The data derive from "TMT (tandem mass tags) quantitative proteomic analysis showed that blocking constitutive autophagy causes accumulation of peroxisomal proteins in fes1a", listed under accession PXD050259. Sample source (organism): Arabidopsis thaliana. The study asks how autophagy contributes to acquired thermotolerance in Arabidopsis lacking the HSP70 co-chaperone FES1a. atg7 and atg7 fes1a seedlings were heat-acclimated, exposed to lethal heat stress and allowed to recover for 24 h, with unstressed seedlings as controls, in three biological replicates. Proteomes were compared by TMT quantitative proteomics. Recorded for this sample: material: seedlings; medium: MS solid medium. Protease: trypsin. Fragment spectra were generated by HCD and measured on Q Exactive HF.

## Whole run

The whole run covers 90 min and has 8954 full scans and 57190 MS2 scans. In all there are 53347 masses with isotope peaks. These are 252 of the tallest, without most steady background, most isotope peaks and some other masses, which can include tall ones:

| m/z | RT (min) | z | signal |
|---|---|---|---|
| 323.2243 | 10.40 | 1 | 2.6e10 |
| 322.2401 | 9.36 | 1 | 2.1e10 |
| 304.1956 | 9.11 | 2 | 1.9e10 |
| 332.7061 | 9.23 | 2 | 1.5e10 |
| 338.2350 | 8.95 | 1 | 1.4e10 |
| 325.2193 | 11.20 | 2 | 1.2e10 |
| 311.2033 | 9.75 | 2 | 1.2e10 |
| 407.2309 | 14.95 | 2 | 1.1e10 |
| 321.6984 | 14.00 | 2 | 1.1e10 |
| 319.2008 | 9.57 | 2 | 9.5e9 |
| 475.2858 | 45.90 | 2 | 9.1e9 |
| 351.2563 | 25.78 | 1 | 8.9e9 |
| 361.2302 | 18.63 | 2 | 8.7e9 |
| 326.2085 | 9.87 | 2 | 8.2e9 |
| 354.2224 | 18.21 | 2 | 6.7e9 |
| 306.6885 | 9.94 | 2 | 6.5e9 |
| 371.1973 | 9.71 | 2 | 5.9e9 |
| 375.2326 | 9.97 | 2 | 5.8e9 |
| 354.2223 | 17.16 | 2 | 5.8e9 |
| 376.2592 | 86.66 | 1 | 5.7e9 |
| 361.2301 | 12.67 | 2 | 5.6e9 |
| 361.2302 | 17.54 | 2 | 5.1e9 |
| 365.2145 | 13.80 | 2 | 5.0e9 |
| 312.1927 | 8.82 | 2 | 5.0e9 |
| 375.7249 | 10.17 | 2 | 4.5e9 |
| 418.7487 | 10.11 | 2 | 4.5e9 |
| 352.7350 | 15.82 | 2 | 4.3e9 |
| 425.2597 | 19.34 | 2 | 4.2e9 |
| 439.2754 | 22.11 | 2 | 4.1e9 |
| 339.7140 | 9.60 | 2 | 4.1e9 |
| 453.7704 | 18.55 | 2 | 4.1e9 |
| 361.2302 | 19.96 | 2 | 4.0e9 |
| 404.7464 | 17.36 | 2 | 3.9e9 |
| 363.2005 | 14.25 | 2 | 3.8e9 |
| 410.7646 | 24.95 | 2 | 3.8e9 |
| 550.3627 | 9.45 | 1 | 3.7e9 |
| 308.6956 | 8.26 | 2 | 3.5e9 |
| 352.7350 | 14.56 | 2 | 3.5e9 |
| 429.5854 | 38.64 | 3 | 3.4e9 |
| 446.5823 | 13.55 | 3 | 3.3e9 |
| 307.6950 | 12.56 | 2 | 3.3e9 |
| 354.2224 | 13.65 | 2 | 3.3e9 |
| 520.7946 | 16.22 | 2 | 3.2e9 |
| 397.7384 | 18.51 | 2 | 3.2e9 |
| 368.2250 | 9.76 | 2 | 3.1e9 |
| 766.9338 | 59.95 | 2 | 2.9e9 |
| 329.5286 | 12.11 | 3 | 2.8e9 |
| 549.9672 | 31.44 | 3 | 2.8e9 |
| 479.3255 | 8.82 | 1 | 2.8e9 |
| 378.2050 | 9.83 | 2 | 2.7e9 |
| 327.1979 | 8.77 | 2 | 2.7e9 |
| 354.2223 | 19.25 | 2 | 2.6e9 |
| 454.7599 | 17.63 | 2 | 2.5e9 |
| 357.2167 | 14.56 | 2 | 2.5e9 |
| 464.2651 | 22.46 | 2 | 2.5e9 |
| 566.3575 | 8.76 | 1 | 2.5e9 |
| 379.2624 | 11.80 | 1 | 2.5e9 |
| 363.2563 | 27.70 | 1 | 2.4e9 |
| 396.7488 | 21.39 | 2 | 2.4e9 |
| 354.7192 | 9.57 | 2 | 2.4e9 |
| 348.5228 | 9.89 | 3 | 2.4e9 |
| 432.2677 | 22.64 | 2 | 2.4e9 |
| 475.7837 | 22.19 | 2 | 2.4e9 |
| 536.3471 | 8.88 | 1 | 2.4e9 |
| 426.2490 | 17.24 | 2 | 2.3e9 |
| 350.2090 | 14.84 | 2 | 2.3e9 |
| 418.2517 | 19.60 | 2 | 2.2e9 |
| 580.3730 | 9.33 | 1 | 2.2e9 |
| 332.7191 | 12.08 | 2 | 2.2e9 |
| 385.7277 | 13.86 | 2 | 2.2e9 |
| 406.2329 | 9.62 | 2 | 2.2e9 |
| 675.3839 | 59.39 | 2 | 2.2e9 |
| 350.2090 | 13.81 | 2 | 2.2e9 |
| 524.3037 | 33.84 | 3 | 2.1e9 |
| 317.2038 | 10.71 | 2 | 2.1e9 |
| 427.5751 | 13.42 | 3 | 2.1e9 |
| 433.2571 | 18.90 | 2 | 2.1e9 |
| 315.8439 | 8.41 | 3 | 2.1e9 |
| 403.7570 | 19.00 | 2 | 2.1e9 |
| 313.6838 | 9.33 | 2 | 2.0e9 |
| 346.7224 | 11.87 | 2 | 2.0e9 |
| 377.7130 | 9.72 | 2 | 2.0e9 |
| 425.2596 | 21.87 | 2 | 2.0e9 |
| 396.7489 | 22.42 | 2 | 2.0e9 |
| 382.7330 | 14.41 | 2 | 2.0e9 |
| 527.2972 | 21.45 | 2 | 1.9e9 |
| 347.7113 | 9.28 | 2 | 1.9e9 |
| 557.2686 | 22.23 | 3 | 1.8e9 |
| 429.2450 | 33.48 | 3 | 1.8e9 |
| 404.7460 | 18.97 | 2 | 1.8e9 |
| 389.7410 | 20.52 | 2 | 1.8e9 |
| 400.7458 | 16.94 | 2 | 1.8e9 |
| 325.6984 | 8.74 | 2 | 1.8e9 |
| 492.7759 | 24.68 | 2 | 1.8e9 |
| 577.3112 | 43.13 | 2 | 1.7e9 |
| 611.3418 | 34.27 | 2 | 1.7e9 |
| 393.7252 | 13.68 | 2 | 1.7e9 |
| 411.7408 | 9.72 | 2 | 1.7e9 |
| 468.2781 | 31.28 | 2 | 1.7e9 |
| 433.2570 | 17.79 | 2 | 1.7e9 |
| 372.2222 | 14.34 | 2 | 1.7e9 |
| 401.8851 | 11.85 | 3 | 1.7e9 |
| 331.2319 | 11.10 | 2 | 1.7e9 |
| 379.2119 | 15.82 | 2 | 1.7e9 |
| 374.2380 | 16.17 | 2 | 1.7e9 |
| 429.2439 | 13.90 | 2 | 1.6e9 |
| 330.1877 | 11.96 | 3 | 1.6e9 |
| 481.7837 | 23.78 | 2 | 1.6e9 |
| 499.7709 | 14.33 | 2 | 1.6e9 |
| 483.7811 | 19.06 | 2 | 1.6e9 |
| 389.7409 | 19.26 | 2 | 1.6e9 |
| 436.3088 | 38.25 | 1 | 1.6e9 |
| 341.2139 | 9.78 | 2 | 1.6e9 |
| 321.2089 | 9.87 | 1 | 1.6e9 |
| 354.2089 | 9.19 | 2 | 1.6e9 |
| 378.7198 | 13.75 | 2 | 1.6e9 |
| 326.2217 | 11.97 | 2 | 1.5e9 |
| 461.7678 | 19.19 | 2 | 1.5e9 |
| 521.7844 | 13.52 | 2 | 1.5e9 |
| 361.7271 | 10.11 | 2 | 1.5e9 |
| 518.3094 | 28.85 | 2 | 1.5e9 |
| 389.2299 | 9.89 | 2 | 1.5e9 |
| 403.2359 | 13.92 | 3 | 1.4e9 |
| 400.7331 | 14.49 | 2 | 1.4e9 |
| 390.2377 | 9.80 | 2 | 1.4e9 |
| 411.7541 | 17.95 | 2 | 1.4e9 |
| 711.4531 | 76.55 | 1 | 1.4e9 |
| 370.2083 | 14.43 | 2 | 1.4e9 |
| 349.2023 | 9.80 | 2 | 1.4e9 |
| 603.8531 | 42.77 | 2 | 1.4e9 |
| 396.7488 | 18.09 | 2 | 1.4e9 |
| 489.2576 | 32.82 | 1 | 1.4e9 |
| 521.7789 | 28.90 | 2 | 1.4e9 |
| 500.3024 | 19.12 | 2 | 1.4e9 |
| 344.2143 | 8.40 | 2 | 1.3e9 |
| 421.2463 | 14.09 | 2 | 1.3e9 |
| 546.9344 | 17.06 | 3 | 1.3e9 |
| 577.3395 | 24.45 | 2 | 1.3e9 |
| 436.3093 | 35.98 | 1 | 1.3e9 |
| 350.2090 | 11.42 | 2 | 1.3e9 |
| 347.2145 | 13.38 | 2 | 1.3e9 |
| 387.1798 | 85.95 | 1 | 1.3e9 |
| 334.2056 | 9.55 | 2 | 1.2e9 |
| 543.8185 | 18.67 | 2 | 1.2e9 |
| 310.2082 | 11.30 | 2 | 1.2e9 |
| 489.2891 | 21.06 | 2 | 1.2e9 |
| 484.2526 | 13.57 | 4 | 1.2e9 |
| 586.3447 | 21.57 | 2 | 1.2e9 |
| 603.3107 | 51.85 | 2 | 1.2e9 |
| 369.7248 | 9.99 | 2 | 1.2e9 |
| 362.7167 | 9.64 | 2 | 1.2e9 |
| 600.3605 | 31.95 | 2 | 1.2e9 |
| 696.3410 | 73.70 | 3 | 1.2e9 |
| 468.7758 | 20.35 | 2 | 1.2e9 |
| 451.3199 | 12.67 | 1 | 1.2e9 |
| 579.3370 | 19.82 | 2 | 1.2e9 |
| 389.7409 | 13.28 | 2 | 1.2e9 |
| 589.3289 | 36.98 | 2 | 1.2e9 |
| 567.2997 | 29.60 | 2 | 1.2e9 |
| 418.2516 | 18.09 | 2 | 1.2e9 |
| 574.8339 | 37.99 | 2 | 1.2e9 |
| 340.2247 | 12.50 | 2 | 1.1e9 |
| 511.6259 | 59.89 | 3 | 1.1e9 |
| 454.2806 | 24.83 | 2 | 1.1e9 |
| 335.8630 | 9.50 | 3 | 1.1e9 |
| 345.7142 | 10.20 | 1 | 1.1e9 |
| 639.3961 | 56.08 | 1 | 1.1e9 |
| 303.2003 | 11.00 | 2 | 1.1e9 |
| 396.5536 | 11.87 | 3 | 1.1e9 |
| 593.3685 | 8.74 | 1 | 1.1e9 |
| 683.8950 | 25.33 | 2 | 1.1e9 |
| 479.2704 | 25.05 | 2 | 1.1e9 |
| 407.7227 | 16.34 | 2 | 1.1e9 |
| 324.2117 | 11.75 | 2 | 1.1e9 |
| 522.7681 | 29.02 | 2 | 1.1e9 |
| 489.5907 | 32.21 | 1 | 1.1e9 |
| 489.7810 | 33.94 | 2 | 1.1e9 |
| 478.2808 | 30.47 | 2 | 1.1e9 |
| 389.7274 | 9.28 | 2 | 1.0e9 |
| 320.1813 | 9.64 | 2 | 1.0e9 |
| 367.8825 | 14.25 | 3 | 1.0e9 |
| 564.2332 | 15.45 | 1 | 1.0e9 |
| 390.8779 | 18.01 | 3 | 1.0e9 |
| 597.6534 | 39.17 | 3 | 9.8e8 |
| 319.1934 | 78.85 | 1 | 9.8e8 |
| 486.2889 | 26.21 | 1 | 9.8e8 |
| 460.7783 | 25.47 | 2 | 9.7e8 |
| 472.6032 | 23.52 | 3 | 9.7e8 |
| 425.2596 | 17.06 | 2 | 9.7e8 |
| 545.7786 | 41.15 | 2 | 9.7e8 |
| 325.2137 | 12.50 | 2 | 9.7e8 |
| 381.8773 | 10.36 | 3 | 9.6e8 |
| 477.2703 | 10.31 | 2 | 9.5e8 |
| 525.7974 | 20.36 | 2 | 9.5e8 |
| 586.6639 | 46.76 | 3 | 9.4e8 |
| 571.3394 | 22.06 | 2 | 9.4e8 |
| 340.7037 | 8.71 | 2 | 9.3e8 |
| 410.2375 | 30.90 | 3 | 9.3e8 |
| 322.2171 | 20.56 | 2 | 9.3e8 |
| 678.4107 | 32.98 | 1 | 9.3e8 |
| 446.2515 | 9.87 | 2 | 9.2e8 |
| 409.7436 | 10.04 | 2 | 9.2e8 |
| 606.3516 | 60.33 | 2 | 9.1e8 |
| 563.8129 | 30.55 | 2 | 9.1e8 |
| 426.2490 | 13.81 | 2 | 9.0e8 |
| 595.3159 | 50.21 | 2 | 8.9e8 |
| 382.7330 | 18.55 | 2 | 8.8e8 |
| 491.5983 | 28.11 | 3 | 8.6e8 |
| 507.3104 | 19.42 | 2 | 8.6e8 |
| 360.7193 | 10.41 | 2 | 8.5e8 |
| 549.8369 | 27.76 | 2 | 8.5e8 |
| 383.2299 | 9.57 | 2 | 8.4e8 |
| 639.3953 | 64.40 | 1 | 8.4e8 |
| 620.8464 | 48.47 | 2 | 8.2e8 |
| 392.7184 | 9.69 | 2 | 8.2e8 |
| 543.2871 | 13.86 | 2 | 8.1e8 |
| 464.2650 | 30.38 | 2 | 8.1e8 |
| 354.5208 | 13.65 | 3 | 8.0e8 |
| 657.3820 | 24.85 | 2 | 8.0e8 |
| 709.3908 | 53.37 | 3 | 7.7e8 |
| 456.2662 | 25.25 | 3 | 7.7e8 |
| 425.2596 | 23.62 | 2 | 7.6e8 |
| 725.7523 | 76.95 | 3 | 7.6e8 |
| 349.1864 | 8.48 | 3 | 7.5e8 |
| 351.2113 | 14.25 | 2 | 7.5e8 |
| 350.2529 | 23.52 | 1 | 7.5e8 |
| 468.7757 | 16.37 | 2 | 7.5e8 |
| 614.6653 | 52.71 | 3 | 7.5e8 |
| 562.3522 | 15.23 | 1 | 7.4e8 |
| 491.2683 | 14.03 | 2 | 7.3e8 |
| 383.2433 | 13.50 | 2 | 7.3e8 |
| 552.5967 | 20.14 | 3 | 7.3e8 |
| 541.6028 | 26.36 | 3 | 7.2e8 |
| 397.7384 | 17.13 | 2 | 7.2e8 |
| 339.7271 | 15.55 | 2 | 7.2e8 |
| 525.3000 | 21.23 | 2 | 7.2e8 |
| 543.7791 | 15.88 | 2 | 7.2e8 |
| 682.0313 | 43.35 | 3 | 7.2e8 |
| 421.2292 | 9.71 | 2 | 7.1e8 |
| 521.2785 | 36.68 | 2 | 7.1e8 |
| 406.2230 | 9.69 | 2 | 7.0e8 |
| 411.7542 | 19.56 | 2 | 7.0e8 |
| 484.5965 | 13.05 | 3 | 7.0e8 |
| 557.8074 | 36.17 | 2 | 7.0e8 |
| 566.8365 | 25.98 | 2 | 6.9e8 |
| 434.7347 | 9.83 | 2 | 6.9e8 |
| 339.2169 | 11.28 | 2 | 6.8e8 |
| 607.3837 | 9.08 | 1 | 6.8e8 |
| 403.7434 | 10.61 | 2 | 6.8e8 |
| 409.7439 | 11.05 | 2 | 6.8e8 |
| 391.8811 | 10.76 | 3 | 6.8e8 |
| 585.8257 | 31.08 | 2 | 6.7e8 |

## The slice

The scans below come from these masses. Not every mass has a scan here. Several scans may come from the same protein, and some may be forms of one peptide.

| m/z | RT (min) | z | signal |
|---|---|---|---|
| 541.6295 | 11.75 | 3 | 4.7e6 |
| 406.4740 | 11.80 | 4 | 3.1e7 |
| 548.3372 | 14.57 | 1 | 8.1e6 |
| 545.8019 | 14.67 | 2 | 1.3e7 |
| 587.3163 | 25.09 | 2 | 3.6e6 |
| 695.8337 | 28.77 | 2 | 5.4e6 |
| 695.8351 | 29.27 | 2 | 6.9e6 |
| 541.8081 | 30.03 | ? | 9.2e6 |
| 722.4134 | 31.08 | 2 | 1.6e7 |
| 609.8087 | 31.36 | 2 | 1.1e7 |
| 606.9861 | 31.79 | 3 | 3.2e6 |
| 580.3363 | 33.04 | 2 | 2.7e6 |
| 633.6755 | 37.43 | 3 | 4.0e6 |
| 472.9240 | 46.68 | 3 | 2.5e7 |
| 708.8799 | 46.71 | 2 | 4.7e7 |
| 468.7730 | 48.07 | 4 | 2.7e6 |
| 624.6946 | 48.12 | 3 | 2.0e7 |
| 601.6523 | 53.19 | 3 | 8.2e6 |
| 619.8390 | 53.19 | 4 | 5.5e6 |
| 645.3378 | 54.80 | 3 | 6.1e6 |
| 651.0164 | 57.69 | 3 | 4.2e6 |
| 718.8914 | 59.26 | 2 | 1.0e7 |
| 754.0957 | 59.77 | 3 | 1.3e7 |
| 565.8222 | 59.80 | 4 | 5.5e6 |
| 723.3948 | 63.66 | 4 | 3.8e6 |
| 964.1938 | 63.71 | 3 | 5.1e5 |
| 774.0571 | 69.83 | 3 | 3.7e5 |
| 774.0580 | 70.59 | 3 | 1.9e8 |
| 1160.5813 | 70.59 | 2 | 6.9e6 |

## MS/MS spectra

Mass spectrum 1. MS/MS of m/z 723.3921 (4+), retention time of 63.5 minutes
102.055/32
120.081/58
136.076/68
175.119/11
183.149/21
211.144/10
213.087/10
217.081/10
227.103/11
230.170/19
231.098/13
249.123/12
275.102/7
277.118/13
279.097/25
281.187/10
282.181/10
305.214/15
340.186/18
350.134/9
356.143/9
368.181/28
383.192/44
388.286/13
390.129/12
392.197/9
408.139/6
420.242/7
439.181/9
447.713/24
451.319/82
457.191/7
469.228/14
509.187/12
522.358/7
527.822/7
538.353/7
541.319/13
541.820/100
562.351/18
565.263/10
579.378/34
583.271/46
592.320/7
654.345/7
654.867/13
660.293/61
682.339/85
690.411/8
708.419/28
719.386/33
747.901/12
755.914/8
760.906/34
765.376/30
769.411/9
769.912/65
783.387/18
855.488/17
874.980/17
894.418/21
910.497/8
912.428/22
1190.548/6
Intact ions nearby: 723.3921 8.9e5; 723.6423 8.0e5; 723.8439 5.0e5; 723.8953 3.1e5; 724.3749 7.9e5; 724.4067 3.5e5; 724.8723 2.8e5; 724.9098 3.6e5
Plausible peptides:
1) (tmtpro)-DETK(tmtpro)PEETPIASEFEQK(tmtpro) [secure]
Protein: Dehydrin ERD14 (ERD14, P42763)
Fragment ions:
imm(E): 102.06
imm(F): 120.08
PIA internal: 282.18
intact tag: 305.21
PEE internal: 356.14
b1: 420.24
y1: 451.32
PEET internal: 457.19
b4 2+: 541.82
y2-NH3: 562.35
y2: 579.38
b6 2+: 654.87
y3-H2O: 690.41
y3: 708.42
b7 2+: 719.39
b8-H2O 2+: 760.91
b8 2+: 769.91
y4: 855.49
b10 2+: 874.98
b11 2+: 910.50

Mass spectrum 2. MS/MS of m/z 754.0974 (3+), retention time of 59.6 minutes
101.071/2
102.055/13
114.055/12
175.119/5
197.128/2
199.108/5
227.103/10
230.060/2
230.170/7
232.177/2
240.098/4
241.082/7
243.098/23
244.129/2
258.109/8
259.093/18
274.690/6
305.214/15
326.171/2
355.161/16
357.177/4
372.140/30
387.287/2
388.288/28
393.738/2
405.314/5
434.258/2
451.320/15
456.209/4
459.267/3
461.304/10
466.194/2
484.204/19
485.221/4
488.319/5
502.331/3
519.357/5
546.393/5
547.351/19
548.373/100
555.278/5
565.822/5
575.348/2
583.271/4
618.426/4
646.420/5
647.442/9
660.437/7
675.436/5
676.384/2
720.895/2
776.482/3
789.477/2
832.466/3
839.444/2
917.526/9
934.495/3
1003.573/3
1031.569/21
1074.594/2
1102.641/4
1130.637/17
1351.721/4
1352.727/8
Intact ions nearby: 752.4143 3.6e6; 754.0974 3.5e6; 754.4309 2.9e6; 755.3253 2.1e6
Plausible peptides:
1) (ac)-AEEIK(tmtpro)NVPEQEVPK(tmtpro) [secure]
Protein: Dehydrin ERD14 (ERD14, P42763)
Fragment ions:
imm(Q): 101.07
imm(E): 102.06
b1: 114.06
VP internal: 197.13
PE-CO internal: 199.11
PE internal: 227.10
EQ-H2O internal: 240.10
EE-H2O internal: 241.08
b2: 243.10
EQ internal: 258.11
EE internal: 259.09
y2 2+: 274.69
intact tag: 305.21
VPE internal: 326.17
PEQ internal: 355.16
QEV internal: 357.18
b3: 372.14
y1: 451.32
b5 2+: 459.27
PEQE internal: 484.20
b4: 485.22
K(tmtpro)N-CO internal: 519.36
IK(tmtpro) internal: 546.39
K(tmtpro)N internal: 547.35
y2: 548.37
b7 2+: 565.82
PEQEV internal: 583.27
K(tmtpro)NV internal: 646.42
y3: 647.44
IK(tmtpro)N internal: 660.44
EIK(tmtpro) internal: 675.44
y4: 776.48
EIK(tmtpro)N internal: 789.48
b5: 917.53
a6: 1003.57
b6: 1031.57
a7: 1102.64
b7: 1130.64
Likely interfering peptide: (tmtpro)-EIEYPGQVLR, charge 2, m/z 754.43; its peaks: y1 175.12, b3 676.38, y7 832.47, b4 839.44, y9 1074.59

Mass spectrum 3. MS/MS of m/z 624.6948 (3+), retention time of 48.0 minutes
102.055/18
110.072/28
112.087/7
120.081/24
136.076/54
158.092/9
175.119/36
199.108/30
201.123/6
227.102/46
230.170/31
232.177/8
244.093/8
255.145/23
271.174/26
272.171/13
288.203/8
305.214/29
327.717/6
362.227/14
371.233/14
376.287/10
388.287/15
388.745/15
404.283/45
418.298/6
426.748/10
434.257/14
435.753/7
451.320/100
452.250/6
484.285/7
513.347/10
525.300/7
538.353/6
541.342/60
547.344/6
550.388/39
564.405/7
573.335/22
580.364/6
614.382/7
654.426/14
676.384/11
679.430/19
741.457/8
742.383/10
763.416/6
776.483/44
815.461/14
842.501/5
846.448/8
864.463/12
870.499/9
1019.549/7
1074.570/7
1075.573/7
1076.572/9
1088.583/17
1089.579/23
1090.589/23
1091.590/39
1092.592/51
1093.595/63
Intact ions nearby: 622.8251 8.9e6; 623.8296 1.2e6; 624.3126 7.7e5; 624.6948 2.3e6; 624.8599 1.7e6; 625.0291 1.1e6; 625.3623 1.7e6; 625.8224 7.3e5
Plausible peptides:
1) (tmtpro)-VHISEPEPEVK(tmtpro) [secure]
Protein: Dehydrin ERD14 (ERD14, P42763)
Fragment ions:
imm(E): 102.06
imm(H): 110.07
b2 2+: 271.17
intact tag: 305.21
b3 2+: 327.72
b4-H2O 2+: 362.23
b4 2+: 371.23
a1: 376.29
y4 2+: 388.75
b1: 404.28
b5-H2O 2+: 426.75
b5 2+: 435.75
y1: 451.32
b6 2+: 484.29
a2: 513.35
b2: 541.34
y2: 550.39
b3: 654.43
y3: 679.43
b4: 741.46
y4: 776.48
a5: 842.50
b5: 870.50

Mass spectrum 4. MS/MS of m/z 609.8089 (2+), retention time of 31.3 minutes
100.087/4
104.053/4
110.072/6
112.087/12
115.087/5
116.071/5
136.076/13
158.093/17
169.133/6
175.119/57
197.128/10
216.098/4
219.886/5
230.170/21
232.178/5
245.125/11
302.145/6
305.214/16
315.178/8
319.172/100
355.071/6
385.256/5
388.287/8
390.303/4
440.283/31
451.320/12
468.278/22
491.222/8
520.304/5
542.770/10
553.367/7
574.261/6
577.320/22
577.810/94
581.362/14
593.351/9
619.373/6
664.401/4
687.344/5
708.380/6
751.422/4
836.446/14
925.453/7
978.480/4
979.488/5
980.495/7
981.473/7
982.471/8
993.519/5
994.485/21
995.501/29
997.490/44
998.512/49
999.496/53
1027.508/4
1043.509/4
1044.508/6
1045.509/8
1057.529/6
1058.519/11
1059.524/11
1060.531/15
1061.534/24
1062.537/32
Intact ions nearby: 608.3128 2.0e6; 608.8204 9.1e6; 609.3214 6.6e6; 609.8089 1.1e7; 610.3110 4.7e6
Plausible peptides:
1) (tmtpro)-YLM(ox)GN(deam)GSR [secure]
Protein: Phosphoglycerate kinase 3, cytosolic (PGK3, Q9SAJ4)
Fragment ions:
imm(M): 104.05
imm(R-NH3): 112.09
imm(Y): 136.08
y1-NH3: 158.09
y1: 175.12
y2-NH3: 245.13
y3-NH3: 302.15
intact tag: 305.21
y3: 319.17
a1: 440.28
b1: 468.28
y5: 491.22
a2: 553.37
y6-CH4SO: 574.26
parent-CH4SO 2+: 577.81
b2: 581.36
b3-CH4SO: 664.40
y7-CH4SO: 687.34
b5-CH4SO: 836.45
b7-CH4SO: 980.50
b7: 1044.51

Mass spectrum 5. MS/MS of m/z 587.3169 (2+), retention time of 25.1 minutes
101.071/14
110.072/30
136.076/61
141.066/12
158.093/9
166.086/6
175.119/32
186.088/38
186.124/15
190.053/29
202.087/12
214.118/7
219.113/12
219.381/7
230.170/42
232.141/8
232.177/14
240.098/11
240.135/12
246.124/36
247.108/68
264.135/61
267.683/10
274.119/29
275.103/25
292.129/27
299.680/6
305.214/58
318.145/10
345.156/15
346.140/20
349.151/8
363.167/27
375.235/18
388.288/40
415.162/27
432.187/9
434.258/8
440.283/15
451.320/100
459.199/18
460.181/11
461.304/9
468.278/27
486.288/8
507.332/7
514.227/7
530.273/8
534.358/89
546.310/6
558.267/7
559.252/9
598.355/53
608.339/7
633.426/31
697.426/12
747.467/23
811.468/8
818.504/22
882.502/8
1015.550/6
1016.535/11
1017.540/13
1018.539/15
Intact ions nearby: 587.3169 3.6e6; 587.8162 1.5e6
Plausible peptides:
1) QYANVM(ox)K(tmtpro) [secure]
Protein: Probable ATP synthase 24 kDa subunit, mitochondrial (At2g21870, Q9SJ12)
Fragment ions:
a1: 101.07
imm(Y): 136.08
a2: 264.14
b2-H2O: 274.12
b2-NH3: 275.10
b2: 292.13
intact tag: 305.21
b3-H2O: 345.16
b3-NH3: 346.14
YAN internal: 349.15
b3: 363.17
y1: 451.32
b4-H2O: 459.20
b4-NH3: 460.18
y2-CH4SO: 534.36
b5-H2O: 558.27
b5-NH3: 559.25
y2: 598.36
y3-CH4SO: 633.43
y3: 697.43
y4-CH4SO: 747.47
y4: 811.47
y5-CH4SO: 818.50
y5: 882.50

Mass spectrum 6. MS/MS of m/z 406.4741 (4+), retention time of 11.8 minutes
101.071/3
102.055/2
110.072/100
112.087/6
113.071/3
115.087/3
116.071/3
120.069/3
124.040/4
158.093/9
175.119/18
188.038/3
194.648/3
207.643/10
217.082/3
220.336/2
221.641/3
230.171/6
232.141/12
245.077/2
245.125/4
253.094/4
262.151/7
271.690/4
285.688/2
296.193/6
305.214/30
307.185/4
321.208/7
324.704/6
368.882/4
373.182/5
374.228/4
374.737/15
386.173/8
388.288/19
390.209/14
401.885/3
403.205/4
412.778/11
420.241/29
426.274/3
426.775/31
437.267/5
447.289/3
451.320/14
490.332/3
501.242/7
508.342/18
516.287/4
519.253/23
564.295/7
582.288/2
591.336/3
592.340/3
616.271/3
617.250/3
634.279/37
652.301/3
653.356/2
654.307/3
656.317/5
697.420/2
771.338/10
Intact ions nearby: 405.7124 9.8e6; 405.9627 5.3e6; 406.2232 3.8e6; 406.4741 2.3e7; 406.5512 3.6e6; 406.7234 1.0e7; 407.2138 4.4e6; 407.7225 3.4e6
Plausible peptides:
1) (tmtpro)-DK(tmtpro)HDEQSR [secure]
Protein: Pre-mRNA-splicing factor (At3g49601, B3H6J5)
Fragment ions:
imm(Q): 101.07
imm(E): 102.06
imm(H): 110.07
imm(R-NH3): 112.09
y1-NH3: 158.09
y1: 175.12
DE-CO internal: 217.08
DE internal: 245.08
y2-NH3: 245.13
HD internal: 253.09
y2: 262.15
intact tag: 305.21
b4 3+: 368.88
y3-NH3: 373.18
y6 2+: 386.17
y3: 390.21
y7 3+: 401.89
b1: 420.24
b2 2+: 426.78
y4-H2O: 501.24
y4: 519.25
y5-H2O: 616.27
y5-NH3: 617.25
y5: 634.28
y6: 771.34

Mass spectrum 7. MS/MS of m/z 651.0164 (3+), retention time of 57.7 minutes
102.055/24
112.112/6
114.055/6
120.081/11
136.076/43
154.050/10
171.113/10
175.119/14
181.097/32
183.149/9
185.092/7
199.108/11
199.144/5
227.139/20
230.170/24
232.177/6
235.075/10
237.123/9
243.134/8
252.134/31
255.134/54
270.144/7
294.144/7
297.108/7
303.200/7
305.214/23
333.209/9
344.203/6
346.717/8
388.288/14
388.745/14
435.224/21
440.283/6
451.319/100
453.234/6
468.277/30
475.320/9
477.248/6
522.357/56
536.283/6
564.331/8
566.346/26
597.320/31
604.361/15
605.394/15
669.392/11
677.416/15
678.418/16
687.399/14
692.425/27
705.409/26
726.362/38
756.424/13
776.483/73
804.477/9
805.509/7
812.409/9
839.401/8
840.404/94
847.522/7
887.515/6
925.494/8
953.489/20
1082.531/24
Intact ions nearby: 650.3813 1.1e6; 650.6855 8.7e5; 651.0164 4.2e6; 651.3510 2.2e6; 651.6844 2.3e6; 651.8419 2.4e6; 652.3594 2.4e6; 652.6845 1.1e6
Plausible peptides:
1) (tmtpro)-YEENLELSM(ox)AK(tmtpro) [secure]
Protein: Probable ATP synthase 24 kDa subunit, mitochondrial (At2g21870, Q9SJ12)
Fragment ions:
imm(E): 102.06
imm(Y): 136.08
intact tag: 305.21
a1: 440.28
y1: 451.32
b1: 468.28
y2: 522.36
b2: 597.32
y3-CH4SO: 605.39
y3: 669.39
y4-CH4SO: 692.43
b3: 726.36
y4: 756.42
y5-CH4SO: 805.51
a4: 812.41
b4: 840.40
a5: 925.49
b5: 953.49
b6: 1082.53

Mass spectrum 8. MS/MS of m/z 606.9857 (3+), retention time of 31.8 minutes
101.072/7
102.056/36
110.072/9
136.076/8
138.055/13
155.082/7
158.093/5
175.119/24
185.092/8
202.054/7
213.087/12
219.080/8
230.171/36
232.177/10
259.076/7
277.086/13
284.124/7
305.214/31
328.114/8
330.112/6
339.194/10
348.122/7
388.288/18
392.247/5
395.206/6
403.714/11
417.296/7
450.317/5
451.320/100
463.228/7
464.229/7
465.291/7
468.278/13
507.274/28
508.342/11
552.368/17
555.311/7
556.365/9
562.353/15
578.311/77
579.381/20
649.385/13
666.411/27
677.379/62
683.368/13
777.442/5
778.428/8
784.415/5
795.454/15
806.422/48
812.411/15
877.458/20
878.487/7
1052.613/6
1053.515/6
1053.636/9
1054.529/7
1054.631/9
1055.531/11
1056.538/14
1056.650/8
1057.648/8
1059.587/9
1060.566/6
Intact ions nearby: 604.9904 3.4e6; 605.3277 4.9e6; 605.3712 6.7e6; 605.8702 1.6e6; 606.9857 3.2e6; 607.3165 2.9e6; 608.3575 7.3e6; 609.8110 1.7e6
Plausible peptides:
1) (tmtpro)-SDAVEAM(ox)ESQK(tmtpro) [secure]
Protein: Probable ATP synthase 24 kDa subunit, mitochondrial (At2g21870, Q9SJ12)
Fragment ions:
imm(Q): 101.07
imm(E): 102.06
AM(ox) internal: 219.08
M(ox)E-H2O internal: 259.08
M(ox)E internal: 277.09
intact tag: 305.21
EAM(ox)-H2O internal: 330.11
EAM(ox) internal: 348.12
b1: 392.25
y1: 451.32
b2: 507.27
y2-NH3: 562.35
b3: 578.31
y2: 579.38
y3-NH3: 649.39
y3: 666.41
b4: 677.38
y4-H2O: 777.44
y4-NH3: 778.43
y4: 795.45
b5: 806.42
b6: 877.46
y5-CH4SO: 878.49

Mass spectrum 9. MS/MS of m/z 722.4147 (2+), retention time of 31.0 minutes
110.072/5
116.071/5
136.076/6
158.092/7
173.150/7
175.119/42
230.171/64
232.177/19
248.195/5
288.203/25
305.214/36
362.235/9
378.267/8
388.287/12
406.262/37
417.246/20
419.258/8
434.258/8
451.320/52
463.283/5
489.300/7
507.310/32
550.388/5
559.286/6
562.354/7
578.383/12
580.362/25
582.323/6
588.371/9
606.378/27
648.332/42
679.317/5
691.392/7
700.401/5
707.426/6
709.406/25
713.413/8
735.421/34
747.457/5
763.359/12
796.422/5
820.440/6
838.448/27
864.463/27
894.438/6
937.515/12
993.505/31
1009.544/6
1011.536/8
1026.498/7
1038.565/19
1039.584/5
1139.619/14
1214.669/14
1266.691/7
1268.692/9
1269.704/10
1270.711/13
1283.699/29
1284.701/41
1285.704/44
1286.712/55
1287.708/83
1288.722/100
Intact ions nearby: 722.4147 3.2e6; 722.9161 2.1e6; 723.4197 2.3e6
Plausible peptides:
1) (tmtpro)-TTVEEEK(tmtpro) [secure]
Protein: Dehydrin ERD14 (ERD14, P42763)
Fragment ions:
intact tag: 305.21
a1: 378.27
b1: 406.26
y1: 451.32
b2-H2O: 489.30
b2: 507.31
y2-H2O: 562.35
a3: 578.38
y2: 580.36
b3-H2O: 588.37
b3: 606.38
y3-H2O: 691.39
a4: 707.43
y3: 709.41
parent-H2O 2+: 713.41
b4: 735.42
y4-H2O: 820.44
y4: 838.45
b5: 864.46
y5: 937.52
b6: 993.51
y6: 1038.57

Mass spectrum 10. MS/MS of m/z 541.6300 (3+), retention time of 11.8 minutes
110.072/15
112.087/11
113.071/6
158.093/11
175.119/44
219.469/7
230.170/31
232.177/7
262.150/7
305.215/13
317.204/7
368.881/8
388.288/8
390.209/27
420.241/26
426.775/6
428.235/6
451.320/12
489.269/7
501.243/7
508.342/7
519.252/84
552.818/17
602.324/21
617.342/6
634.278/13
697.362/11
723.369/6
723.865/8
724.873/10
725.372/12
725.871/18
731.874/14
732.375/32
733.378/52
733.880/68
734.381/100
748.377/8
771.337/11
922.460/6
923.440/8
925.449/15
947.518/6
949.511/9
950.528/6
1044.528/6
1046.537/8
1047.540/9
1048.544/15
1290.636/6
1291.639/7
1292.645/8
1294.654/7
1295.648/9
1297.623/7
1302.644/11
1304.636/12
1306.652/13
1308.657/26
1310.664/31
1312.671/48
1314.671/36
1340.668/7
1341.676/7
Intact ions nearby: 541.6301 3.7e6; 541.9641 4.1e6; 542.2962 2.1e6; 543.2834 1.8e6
The same neutral mass as scan 6, in a different charge state and at about the same time. The peaks in common include that scan's b1, b2 2+, y1, y2, y3, y4, y5 and y6.
Plausible peptides:
1) (tmtpro)-DK(tmtpro)HDEQSR [secure]
Protein: Pre-mRNA-splicing factor (At3g49601, B3H6J5)
Fragment ions:
imm(H): 110.07
imm(R-NH3): 112.09
y1-NH3: 158.09
y1: 175.12
y2: 262.15
intact tag: 305.22
y3: 390.21
b1: 420.24
b2 2+: 426.78
y4-H2O: 501.24
y4: 519.25
b4 2+: 552.82
y7 2+: 602.32
b5 2+: 617.34
y5: 634.28
y6: 771.34

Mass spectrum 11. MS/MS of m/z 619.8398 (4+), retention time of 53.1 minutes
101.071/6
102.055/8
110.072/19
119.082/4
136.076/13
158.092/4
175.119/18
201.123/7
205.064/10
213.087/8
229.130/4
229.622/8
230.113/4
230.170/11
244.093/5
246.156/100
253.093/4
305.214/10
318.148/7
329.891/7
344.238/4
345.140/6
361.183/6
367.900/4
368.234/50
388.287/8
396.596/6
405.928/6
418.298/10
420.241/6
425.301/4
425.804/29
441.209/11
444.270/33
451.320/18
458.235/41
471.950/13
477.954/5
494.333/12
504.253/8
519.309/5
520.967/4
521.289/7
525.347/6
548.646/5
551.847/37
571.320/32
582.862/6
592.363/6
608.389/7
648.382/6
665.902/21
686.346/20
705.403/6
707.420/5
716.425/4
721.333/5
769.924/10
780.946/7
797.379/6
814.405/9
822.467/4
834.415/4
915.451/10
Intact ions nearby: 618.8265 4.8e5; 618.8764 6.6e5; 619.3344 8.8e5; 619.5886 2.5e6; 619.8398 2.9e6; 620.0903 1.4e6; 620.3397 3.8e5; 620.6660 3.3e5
Plausible peptides:
1) (tmtpro)-IK(tmtpro)HDIDTETQDIPDAR selected as M+1 [secure]
Protein: Probable ATP synthase 24 kDa subunit, mitochondrial (At2g21870, Q9SJ12)
Fragment ions:
imm(Q): 101.07
imm(E): 102.06
imm(H): 110.07
y1-NH3: 158.09
y1: 175.12
PD internal: 213.09
y2-NH3: 229.13
y4 2+: 229.62
TQ internal: 230.11
QD internal: 244.09
y2: 246.16
HD internal: 253.09
intact tag: 305.21
b3 3+: 329.89
TQD internal: 345.14
y3: 361.18
b4 3+: 368.23
b5 3+: 405.93
b1: 418.30
b2 2+: 425.80
y4-NH3: 441.21
b6 3+: 444.27
y4: 458.24
b7 3+: 477.95
b3 2+: 494.33
b8 3+: 520.97
b4 2+: 551.85
y5: 571.32
b5 2+: 608.39
b6 2+: 665.90
y6: 686.35
b7-H2O 2+: 707.42
b7 2+: 716.43
b8 2+: 780.95
y7-NH3: 797.38
y7: 814.41
b9-H2O 2+: 822.47
y8: 915.45

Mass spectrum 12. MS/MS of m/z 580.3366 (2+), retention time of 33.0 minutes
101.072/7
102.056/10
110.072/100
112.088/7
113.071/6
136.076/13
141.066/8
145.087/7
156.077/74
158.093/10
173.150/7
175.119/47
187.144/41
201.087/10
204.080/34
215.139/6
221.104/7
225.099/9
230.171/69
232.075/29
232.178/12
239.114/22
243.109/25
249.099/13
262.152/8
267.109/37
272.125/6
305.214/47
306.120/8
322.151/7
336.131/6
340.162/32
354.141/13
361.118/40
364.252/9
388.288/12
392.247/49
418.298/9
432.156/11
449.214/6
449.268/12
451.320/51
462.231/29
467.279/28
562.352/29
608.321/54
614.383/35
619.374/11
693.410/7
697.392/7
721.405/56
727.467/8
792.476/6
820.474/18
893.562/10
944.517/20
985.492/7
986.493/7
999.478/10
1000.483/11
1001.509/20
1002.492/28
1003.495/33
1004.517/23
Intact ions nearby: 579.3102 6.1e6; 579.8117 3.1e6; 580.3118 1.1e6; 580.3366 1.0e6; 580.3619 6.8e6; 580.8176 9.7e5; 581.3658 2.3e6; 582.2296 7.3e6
Plausible peptides: unidentified

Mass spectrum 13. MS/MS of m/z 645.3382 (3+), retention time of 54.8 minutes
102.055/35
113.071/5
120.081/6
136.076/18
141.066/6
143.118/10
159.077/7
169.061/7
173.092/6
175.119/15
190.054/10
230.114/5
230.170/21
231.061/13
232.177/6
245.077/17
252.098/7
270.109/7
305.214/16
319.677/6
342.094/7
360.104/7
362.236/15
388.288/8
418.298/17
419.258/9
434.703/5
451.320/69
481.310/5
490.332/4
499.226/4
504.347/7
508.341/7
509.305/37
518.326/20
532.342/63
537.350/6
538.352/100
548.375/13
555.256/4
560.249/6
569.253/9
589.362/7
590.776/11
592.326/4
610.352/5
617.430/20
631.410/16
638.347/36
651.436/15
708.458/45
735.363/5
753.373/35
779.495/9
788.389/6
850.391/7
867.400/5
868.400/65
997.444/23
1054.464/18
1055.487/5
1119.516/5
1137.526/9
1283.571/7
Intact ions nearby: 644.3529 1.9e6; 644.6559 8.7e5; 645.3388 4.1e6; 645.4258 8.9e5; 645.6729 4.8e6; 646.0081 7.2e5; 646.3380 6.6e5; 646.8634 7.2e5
Plausible peptides:
1) (tmtpro)-GFEDDEGTAGLSK(tmtpro) [secure]
Protein: Pre-mRNA-splicing factor (At3g49601, B3H6J5)
Fragment ions:
imm(E): 102.06
imm(F): 120.08
GT-H2O internal: 141.07
GT internal: 159.08
TA internal: 173.09
GTA internal: 230.11
DD internal: 231.06
ED internal: 245.08
intact tag: 305.21
EDD-H2O internal: 342.09
EDD internal: 360.10
b1: 362.24
y1: 451.32
a2: 481.31
b2: 509.31
y2: 538.35
a3: 610.35
b3: 638.35
y3: 651.44
y4: 708.46
b4-H2O: 735.36
b4: 753.37
y5: 779.50
b5-H2O: 850.39
b5: 868.40
b6: 997.44
b7: 1054.46
b10: 1283.57

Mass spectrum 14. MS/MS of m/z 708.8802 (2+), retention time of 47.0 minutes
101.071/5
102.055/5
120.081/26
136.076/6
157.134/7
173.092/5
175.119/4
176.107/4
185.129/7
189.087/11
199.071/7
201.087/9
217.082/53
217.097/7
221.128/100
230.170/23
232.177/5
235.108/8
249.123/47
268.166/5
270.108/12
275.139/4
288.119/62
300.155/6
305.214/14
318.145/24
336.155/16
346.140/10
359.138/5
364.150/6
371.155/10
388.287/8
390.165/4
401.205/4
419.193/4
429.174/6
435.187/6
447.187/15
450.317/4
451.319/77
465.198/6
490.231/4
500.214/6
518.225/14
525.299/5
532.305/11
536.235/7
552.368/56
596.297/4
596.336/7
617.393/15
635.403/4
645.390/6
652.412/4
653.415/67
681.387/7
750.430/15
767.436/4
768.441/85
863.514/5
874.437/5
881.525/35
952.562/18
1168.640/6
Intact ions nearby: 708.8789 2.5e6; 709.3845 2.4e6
Plausible peptides:
1) TFSEALDTTK(tmtpro) [secure]
Protein: Phosphoglycerate kinase 3, cytosolic (PGK3, Q9SAJ4)
Fragment ions:
imm(E): 102.06
imm(F): 120.08
AL-CO internal: 157.13
EA-CO internal: 173.09
AL internal: 185.13
SE-CO internal: 189.09
SE-H2O internal: 199.07
EA internal: 201.09
SE internal: 217.08
FS-H2O internal: 217.10
a2: 221.13
FS internal: 235.11
b2: 249.12
SEA-H2O internal: 270.11
SEA internal: 288.12
ALD internal: 300.16
intact tag: 305.21
b3-H2O: 318.15
b3: 336.16
FSE-H2O internal: 346.14
FSE internal: 364.15
SEAL internal: 401.21
FSEA internal: 435.19
b4-H2O: 447.19
y1: 451.32
b4: 465.20
b5-H2O: 518.23
y7-H2O 2+: 532.31
b5: 536.24
y2: 552.37
y3-H2O: 635.40
y3: 653.42
y4-H2O: 750.43
y4: 768.44
y5-H2O: 863.51
y5: 881.53
y6: 952.56
y8: 1168.64

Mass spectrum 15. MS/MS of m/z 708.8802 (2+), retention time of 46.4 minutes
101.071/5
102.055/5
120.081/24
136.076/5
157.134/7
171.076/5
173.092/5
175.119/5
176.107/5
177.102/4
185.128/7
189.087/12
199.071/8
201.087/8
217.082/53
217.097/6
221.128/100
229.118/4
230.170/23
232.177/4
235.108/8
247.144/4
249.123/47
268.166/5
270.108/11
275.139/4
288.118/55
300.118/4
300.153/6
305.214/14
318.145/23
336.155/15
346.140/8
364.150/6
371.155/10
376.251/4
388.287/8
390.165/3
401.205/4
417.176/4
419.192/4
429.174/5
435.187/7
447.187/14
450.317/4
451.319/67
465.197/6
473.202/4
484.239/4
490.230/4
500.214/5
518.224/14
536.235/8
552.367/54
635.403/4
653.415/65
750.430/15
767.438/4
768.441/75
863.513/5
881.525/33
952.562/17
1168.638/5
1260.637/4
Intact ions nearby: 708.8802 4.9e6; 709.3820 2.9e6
The same precursor as scan 14. Shared peaks include scan 14's b5, y1, y2, y3, y4, y5, y6 and y8.
Plausible peptides:
1) TFSEALDTTK(tmtpro) [secure]
Protein: Phosphoglycerate kinase 3, cytosolic (PGK3, Q9SAJ4)
Fragment ions:
imm(E): 102.06
imm(F): 120.08
AL-CO internal: 157.13
EA-CO internal: 173.09
AL internal: 185.13
SE-CO internal: 189.09
SE-H2O internal: 199.07
EA internal: 201.09
SE internal: 217.08
FS-H2O internal: 217.10
a2: 221.13
LD internal: 229.12
FS internal: 235.11
b2: 249.12
SEA-H2O internal: 270.11
SEA internal: 288.12
ALD internal: 300.15
intact tag: 305.21
b3-H2O: 318.15
b3: 336.16
FSE-H2O internal: 346.14
FSE internal: 364.15
SEAL internal: 401.21
FSEA internal: 435.19
b4-H2O: 447.19
y1: 451.32
b4: 465.20
b5-H2O: 518.22
b5: 536.24
y2: 552.37
y3-H2O: 635.40
y3: 653.42
y4-H2O: 750.43
y4: 768.44
y5-H2O: 863.51
y5: 881.53
y6: 952.56
y8: 1168.64

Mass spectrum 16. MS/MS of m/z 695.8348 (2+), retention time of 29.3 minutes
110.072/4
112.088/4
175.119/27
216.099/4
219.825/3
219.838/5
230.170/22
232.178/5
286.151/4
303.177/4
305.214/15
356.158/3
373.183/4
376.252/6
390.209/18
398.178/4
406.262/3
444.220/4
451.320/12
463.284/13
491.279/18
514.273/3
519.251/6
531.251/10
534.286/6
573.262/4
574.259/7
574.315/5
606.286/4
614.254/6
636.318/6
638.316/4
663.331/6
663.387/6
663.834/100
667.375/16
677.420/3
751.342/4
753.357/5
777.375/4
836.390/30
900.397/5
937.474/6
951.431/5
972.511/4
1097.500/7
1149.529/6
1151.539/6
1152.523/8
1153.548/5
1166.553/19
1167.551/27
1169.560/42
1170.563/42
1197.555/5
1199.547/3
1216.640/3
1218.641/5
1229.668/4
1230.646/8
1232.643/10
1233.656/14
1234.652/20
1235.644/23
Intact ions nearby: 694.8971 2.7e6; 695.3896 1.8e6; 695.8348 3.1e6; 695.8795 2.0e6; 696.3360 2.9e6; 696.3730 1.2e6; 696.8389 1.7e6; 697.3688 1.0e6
Plausible peptides:
1) (tmtpro)-ADM(ox)FSESQR [secure]
Protein: Probable ATP synthase 24 kDa subunit, mitochondrial (At2g21870, Q9SJ12)
Fragment ions:
imm(R-NH3): 112.09
y1: 175.12
y2-NH3: 286.15
y2: 303.18
intact tag: 305.21
y3-NH3: 373.18
b1: 376.25
y3: 390.21
a2: 463.28
b2: 491.28
y4: 519.25
b3-CH4SO: 574.32
y5: 606.29
b3: 638.32
parent-CH4SO 2+: 663.83
y6: 753.36
y7-CH4SO: 836.39
y7: 900.40

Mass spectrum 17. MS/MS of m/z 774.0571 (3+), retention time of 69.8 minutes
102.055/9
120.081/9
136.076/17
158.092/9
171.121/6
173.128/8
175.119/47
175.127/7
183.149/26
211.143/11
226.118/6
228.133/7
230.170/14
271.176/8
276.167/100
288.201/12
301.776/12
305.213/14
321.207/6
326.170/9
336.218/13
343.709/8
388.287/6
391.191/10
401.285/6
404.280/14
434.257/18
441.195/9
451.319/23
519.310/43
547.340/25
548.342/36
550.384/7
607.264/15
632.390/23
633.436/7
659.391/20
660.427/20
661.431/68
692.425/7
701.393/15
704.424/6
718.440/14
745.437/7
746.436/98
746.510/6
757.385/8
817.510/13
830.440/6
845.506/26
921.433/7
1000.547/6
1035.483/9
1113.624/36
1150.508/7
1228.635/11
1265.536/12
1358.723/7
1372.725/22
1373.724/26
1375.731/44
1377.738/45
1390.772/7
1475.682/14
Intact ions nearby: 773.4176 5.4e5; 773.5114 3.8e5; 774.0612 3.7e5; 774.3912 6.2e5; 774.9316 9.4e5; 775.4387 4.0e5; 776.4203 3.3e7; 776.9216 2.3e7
Plausible peptides:
1) (tmtpro)-VDLNVPLDDNSNITDDTR [secure]
Protein: Phosphoglycerate kinase 3, cytosolic (PGK3, Q9SAJ4)
Fragment ions:
y1-NH3: 158.09
y1: 175.12
y2: 276.17
intact tag: 305.21
PLD internal: 326.17
y3: 391.19
b1: 404.28
PLDD internal: 441.20
b2: 519.31
y5: 607.26
b3: 632.39
a4: 718.44
b4: 746.44
a5: 817.51
b5: 845.51
y8: 921.43
y9: 1035.48
y10: 1150.51
y11: 1265.54
y13: 1475.68

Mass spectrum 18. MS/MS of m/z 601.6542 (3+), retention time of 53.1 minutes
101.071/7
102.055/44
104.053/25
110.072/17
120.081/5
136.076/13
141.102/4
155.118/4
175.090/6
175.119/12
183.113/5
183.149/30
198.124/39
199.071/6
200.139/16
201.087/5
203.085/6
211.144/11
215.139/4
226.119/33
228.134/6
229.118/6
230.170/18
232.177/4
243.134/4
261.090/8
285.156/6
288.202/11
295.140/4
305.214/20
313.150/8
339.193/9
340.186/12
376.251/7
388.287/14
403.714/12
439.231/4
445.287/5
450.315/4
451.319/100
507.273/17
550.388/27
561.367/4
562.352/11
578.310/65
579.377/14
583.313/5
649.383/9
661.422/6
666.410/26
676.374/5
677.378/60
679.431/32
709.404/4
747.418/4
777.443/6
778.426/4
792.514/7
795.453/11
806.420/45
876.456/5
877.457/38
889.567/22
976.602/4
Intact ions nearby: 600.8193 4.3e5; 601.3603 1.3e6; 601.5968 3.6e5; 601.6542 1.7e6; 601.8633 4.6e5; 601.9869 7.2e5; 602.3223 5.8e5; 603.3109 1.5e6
Compared with scan 8, this peptide measures about 15.99 Da lighter. Shared peaks include scan 8's b3, b4, b5, b6, y1, y2, y3 and y4.
Plausible peptides:
1) (tmtpro)-SDAVEAMESQK(tmtpro) [secure]
Protein: Probable ATP synthase 24 kDa subunit, mitochondrial (At2g21870, Q9SJ12)
Fragment ions:
imm(Q): 101.07
imm(E): 102.06
imm(M): 104.05
AM-CO internal: 175.09
EA internal: 201.09
AM internal: 203.09
VE internal: 229.12
ME internal: 261.09
intact tag: 305.21
y1: 451.32
b2: 507.27
y2-H2O: 561.37
y2-NH3: 562.35
b3: 578.31
y2: 579.38
y3-NH3: 649.38
y3: 666.41
b4: 677.38
y4-H2O: 777.44
y4-NH3: 778.43
y4: 795.45
b5: 806.42
b6: 877.46

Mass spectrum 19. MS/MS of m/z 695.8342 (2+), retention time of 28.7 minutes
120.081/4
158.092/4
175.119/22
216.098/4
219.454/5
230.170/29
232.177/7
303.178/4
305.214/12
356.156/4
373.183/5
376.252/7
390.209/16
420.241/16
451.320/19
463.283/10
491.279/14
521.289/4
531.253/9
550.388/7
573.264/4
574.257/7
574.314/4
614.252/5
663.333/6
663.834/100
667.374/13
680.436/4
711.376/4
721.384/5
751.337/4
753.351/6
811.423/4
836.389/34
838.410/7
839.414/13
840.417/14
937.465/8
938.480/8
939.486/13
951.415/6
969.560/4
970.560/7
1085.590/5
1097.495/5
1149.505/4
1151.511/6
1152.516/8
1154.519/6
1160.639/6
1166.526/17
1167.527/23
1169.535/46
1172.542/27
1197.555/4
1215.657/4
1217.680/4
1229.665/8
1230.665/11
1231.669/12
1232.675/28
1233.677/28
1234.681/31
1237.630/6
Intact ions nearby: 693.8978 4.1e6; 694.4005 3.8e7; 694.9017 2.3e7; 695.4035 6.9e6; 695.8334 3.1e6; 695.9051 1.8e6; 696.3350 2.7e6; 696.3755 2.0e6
The same precursor as scan 16. Recurring here: that scan's b1, b2, y1, y2, y3 and y6.
Plausible peptides:
1) (tmtpro)-ADM(ox)FSESQR [probable]
Protein: Probable ATP synthase 24 kDa subunit, mitochondrial (At2g21870, Q9SJ12)
Fragment ions:
imm(F): 120.08
y1-NH3: 158.09
y1: 175.12
y2: 303.18
intact tag: 305.21
y3-NH3: 373.18
b1: 376.25
y3: 390.21
a2: 463.28
b2: 491.28
b3-CH4SO: 574.31
parent-CH4SO 2+: 663.83
b4-CH4SO: 721.38
y6: 753.35
y7-CH4SO: 836.39
b6-CH4SO: 937.47
y8-CH4SO: 951.42

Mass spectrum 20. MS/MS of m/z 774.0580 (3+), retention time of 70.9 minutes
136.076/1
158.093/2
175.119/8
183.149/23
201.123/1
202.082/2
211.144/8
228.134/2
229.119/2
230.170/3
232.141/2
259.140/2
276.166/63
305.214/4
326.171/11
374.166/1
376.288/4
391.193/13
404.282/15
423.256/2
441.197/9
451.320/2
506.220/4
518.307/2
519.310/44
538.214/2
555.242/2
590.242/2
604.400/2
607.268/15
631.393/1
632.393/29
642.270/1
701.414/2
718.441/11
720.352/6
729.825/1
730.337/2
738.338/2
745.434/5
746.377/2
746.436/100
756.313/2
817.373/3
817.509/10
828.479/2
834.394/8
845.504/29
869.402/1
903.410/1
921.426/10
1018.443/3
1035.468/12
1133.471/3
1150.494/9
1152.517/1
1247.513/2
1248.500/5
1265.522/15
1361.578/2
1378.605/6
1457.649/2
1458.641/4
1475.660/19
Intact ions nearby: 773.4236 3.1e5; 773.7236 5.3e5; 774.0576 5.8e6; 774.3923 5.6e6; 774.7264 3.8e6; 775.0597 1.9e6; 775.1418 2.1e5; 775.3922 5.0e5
Same precursor as scan 17. Shared peaks include scan 17's y2, y3, y5, y8, y9, y10, y11 and y13.
Plausible peptides:
1) (tmtpro)-VDLNVPLDDNSNITDDTR [secure]
Protein: Phosphoglycerate kinase 3, cytosolic (PGK3, Q9SAJ4)
Fragment ions:
y1-NH3: 158.09
y1: 175.12
PL-CO internal: 183.15
DL-CO internal: 201.12
NS internal: 202.08
PL internal: 211.14
LN internal: 228.13
DL internal: 229.12
y2-NH3: 259.14
y2: 276.17
intact tag: 305.21
PLD internal: 326.17
y3-NH3: 374.17
a1: 376.29
y3: 391.19
b1: 404.28
PLDD internal: 441.20
y4: 506.22
b2: 519.31
PLDDN internal: 555.24
y5-NH3: 590.24
a3: 604.40
y5: 607.27
b3: 632.39
PLDDNS internal: 642.27
a4: 718.44
y6: 720.35
y13-NH3 2+: 729.83
y13 2+: 738.34
b4: 746.44
y7-NH3: 817.37
a5: 817.51
b5-NH3: 828.48
y7: 834.39
b5: 845.50
y8-H2O: 903.41
y8: 921.43
y9-NH3: 1018.44
y9: 1035.47
y10-NH3: 1133.47
y10: 1150.49
y11-H2O: 1247.51
y11-NH3: 1248.50
y11: 1265.52
y12-NH3: 1361.58
y12: 1378.61
y13-H2O: 1457.65
y13-NH3: 1458.64
y13: 1475.66

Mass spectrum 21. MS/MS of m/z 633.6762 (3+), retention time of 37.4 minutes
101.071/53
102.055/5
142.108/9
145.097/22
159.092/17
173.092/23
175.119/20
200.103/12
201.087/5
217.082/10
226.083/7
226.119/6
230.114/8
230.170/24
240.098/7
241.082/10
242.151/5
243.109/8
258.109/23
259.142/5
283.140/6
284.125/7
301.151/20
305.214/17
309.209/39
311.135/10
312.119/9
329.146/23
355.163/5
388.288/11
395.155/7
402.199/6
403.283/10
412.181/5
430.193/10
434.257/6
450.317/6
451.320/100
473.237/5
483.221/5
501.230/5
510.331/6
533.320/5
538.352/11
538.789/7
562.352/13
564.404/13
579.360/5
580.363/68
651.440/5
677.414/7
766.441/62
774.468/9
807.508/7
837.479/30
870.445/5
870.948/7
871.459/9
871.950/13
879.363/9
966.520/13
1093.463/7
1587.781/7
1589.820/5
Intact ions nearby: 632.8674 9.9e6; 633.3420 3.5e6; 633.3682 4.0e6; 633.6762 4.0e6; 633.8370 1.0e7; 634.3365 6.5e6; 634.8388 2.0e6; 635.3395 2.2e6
Plausible peptides:
1) (tmtpro)-GGDDDDVDVVK(tmtpro)R selected as M+1 [outside chance]
Protein: Pre-mRNA-splicing factor (At3g49601, B3H6J5), if the peptide is right
Fragment ions:
y1: 175.12
intact tag: 305.21
y4 2+: 403.28
y6 2+: 510.33
b6: 879.36
b8: 1093.46

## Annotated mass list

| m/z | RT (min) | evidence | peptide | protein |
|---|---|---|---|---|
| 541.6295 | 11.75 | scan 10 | (tmtpro)-DK(tmtpro)HDEQSR | Pre-mRNA-splicing factor (B3H6J5) |
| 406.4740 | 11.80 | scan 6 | (tmtpro)-DK(tmtpro)HDEQSR | Pre-mRNA-splicing factor (B3H6J5) |
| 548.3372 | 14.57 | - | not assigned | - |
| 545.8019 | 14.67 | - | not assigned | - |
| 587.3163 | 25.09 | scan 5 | QYANVM(ox)K(tmtpro) | At2g21870 |
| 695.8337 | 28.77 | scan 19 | (tmtpro)-ADM(ox)FSESQR | At2g21870 |
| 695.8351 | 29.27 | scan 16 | (tmtpro)-ADM(ox)FSESQR | At2g21870 |
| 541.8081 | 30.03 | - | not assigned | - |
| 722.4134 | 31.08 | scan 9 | (tmtpro)-TTVEEEK(tmtpro) | ERD14 |
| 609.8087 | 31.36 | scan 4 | (tmtpro)-YLM(ox)GN(deam)GSR | PGK3 |
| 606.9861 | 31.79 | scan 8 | (tmtpro)-SDAVEAM(ox)ESQK(tmtpro) | At2g21870 |
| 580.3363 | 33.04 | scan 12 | not assigned | - |
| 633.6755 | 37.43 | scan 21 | (tmtpro)-GGDDDDVDVVK(tmtpro)R selected as M+1 (only a guess) | Pre-mRNA-splicing factor (B3H6J5), if the peptide is right |
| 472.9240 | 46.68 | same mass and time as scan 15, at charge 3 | TFSEALDTTK(tmtpro) | PGK3 |
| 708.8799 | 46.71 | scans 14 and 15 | TFSEALDTTK(tmtpro) | PGK3 |
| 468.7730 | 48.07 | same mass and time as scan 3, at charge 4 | (tmtpro)-VHISEPEPEVK(tmtpro) | ERD14 |
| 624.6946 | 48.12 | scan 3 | (tmtpro)-VHISEPEPEVK(tmtpro) | ERD14 |
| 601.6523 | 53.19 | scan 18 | (tmtpro)-SDAVEAMESQK(tmtpro) | At2g21870 |
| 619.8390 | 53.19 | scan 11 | (tmtpro)-IK(tmtpro)HDIDTETQDIPDAR selected as M+1 | At2g21870 |
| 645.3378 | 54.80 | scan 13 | (tmtpro)-GFEDDEGTAGLSK(tmtpro) | Pre-mRNA-splicing factor (B3H6J5) |
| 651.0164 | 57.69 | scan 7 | (tmtpro)-YEENLELSM(ox)AK(tmtpro) | At2g21870 |
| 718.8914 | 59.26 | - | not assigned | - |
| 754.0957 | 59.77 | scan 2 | (ac)-AEEIK(tmtpro)NVPEQEVPK(tmtpro) | ERD14 |
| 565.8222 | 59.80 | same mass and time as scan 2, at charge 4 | (ac)-AEEIK(tmtpro)NVPEQEVPK(tmtpro) | ERD14 |
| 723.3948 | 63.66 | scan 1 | (tmtpro)-DETK(tmtpro)PEETPIASEFEQK(tmtpro) | ERD14 |
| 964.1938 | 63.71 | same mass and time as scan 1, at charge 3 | (tmtpro)-DETK(tmtpro)PEETPIASEFEQK(tmtpro) | ERD14 |
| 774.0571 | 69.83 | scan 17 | (tmtpro)-VDLNVPLDDNSNITDDTR | PGK3 |
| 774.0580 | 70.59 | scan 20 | (tmtpro)-VDLNVPLDDNSNITDDTR | PGK3 |
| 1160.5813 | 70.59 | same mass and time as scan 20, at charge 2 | (tmtpro)-VDLNVPLDDNSNITDDTR | PGK3 |

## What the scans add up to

- Scans 1, 2, 3 and 9: 4 peptides of Dehydrin ERD14 (ERD14, P42763). These scans cover residues 2-15, 39-66 and 175-181 of its 185 residues.
- Scans 4, 14, 15, 17 and 20: 3 peptides of Phosphoglycerate kinase 3, cytosolic (PGK3, Q9SAJ4). These scans cover residues 24-41, 51-58 and 307-316 of its 401 residues.
- Scans 5, 7, 8, 11, 16, 18 and 19: 5 peptides of Probable ATP synthase 24 kDa subunit, mitochondrial (At2g21870, Q9SJ12). These scans cover residues 82-88, 94-118, 190-200 and 208-218 of its 240 residues.
- Scans 6, 10 and 13: 2 peptides of Pre-mRNA-splicing factor (At3g49601, B3H6J5). These scans cover residues 40-52 and 326-333 of its 591 residues. Scan 21 may belong here too.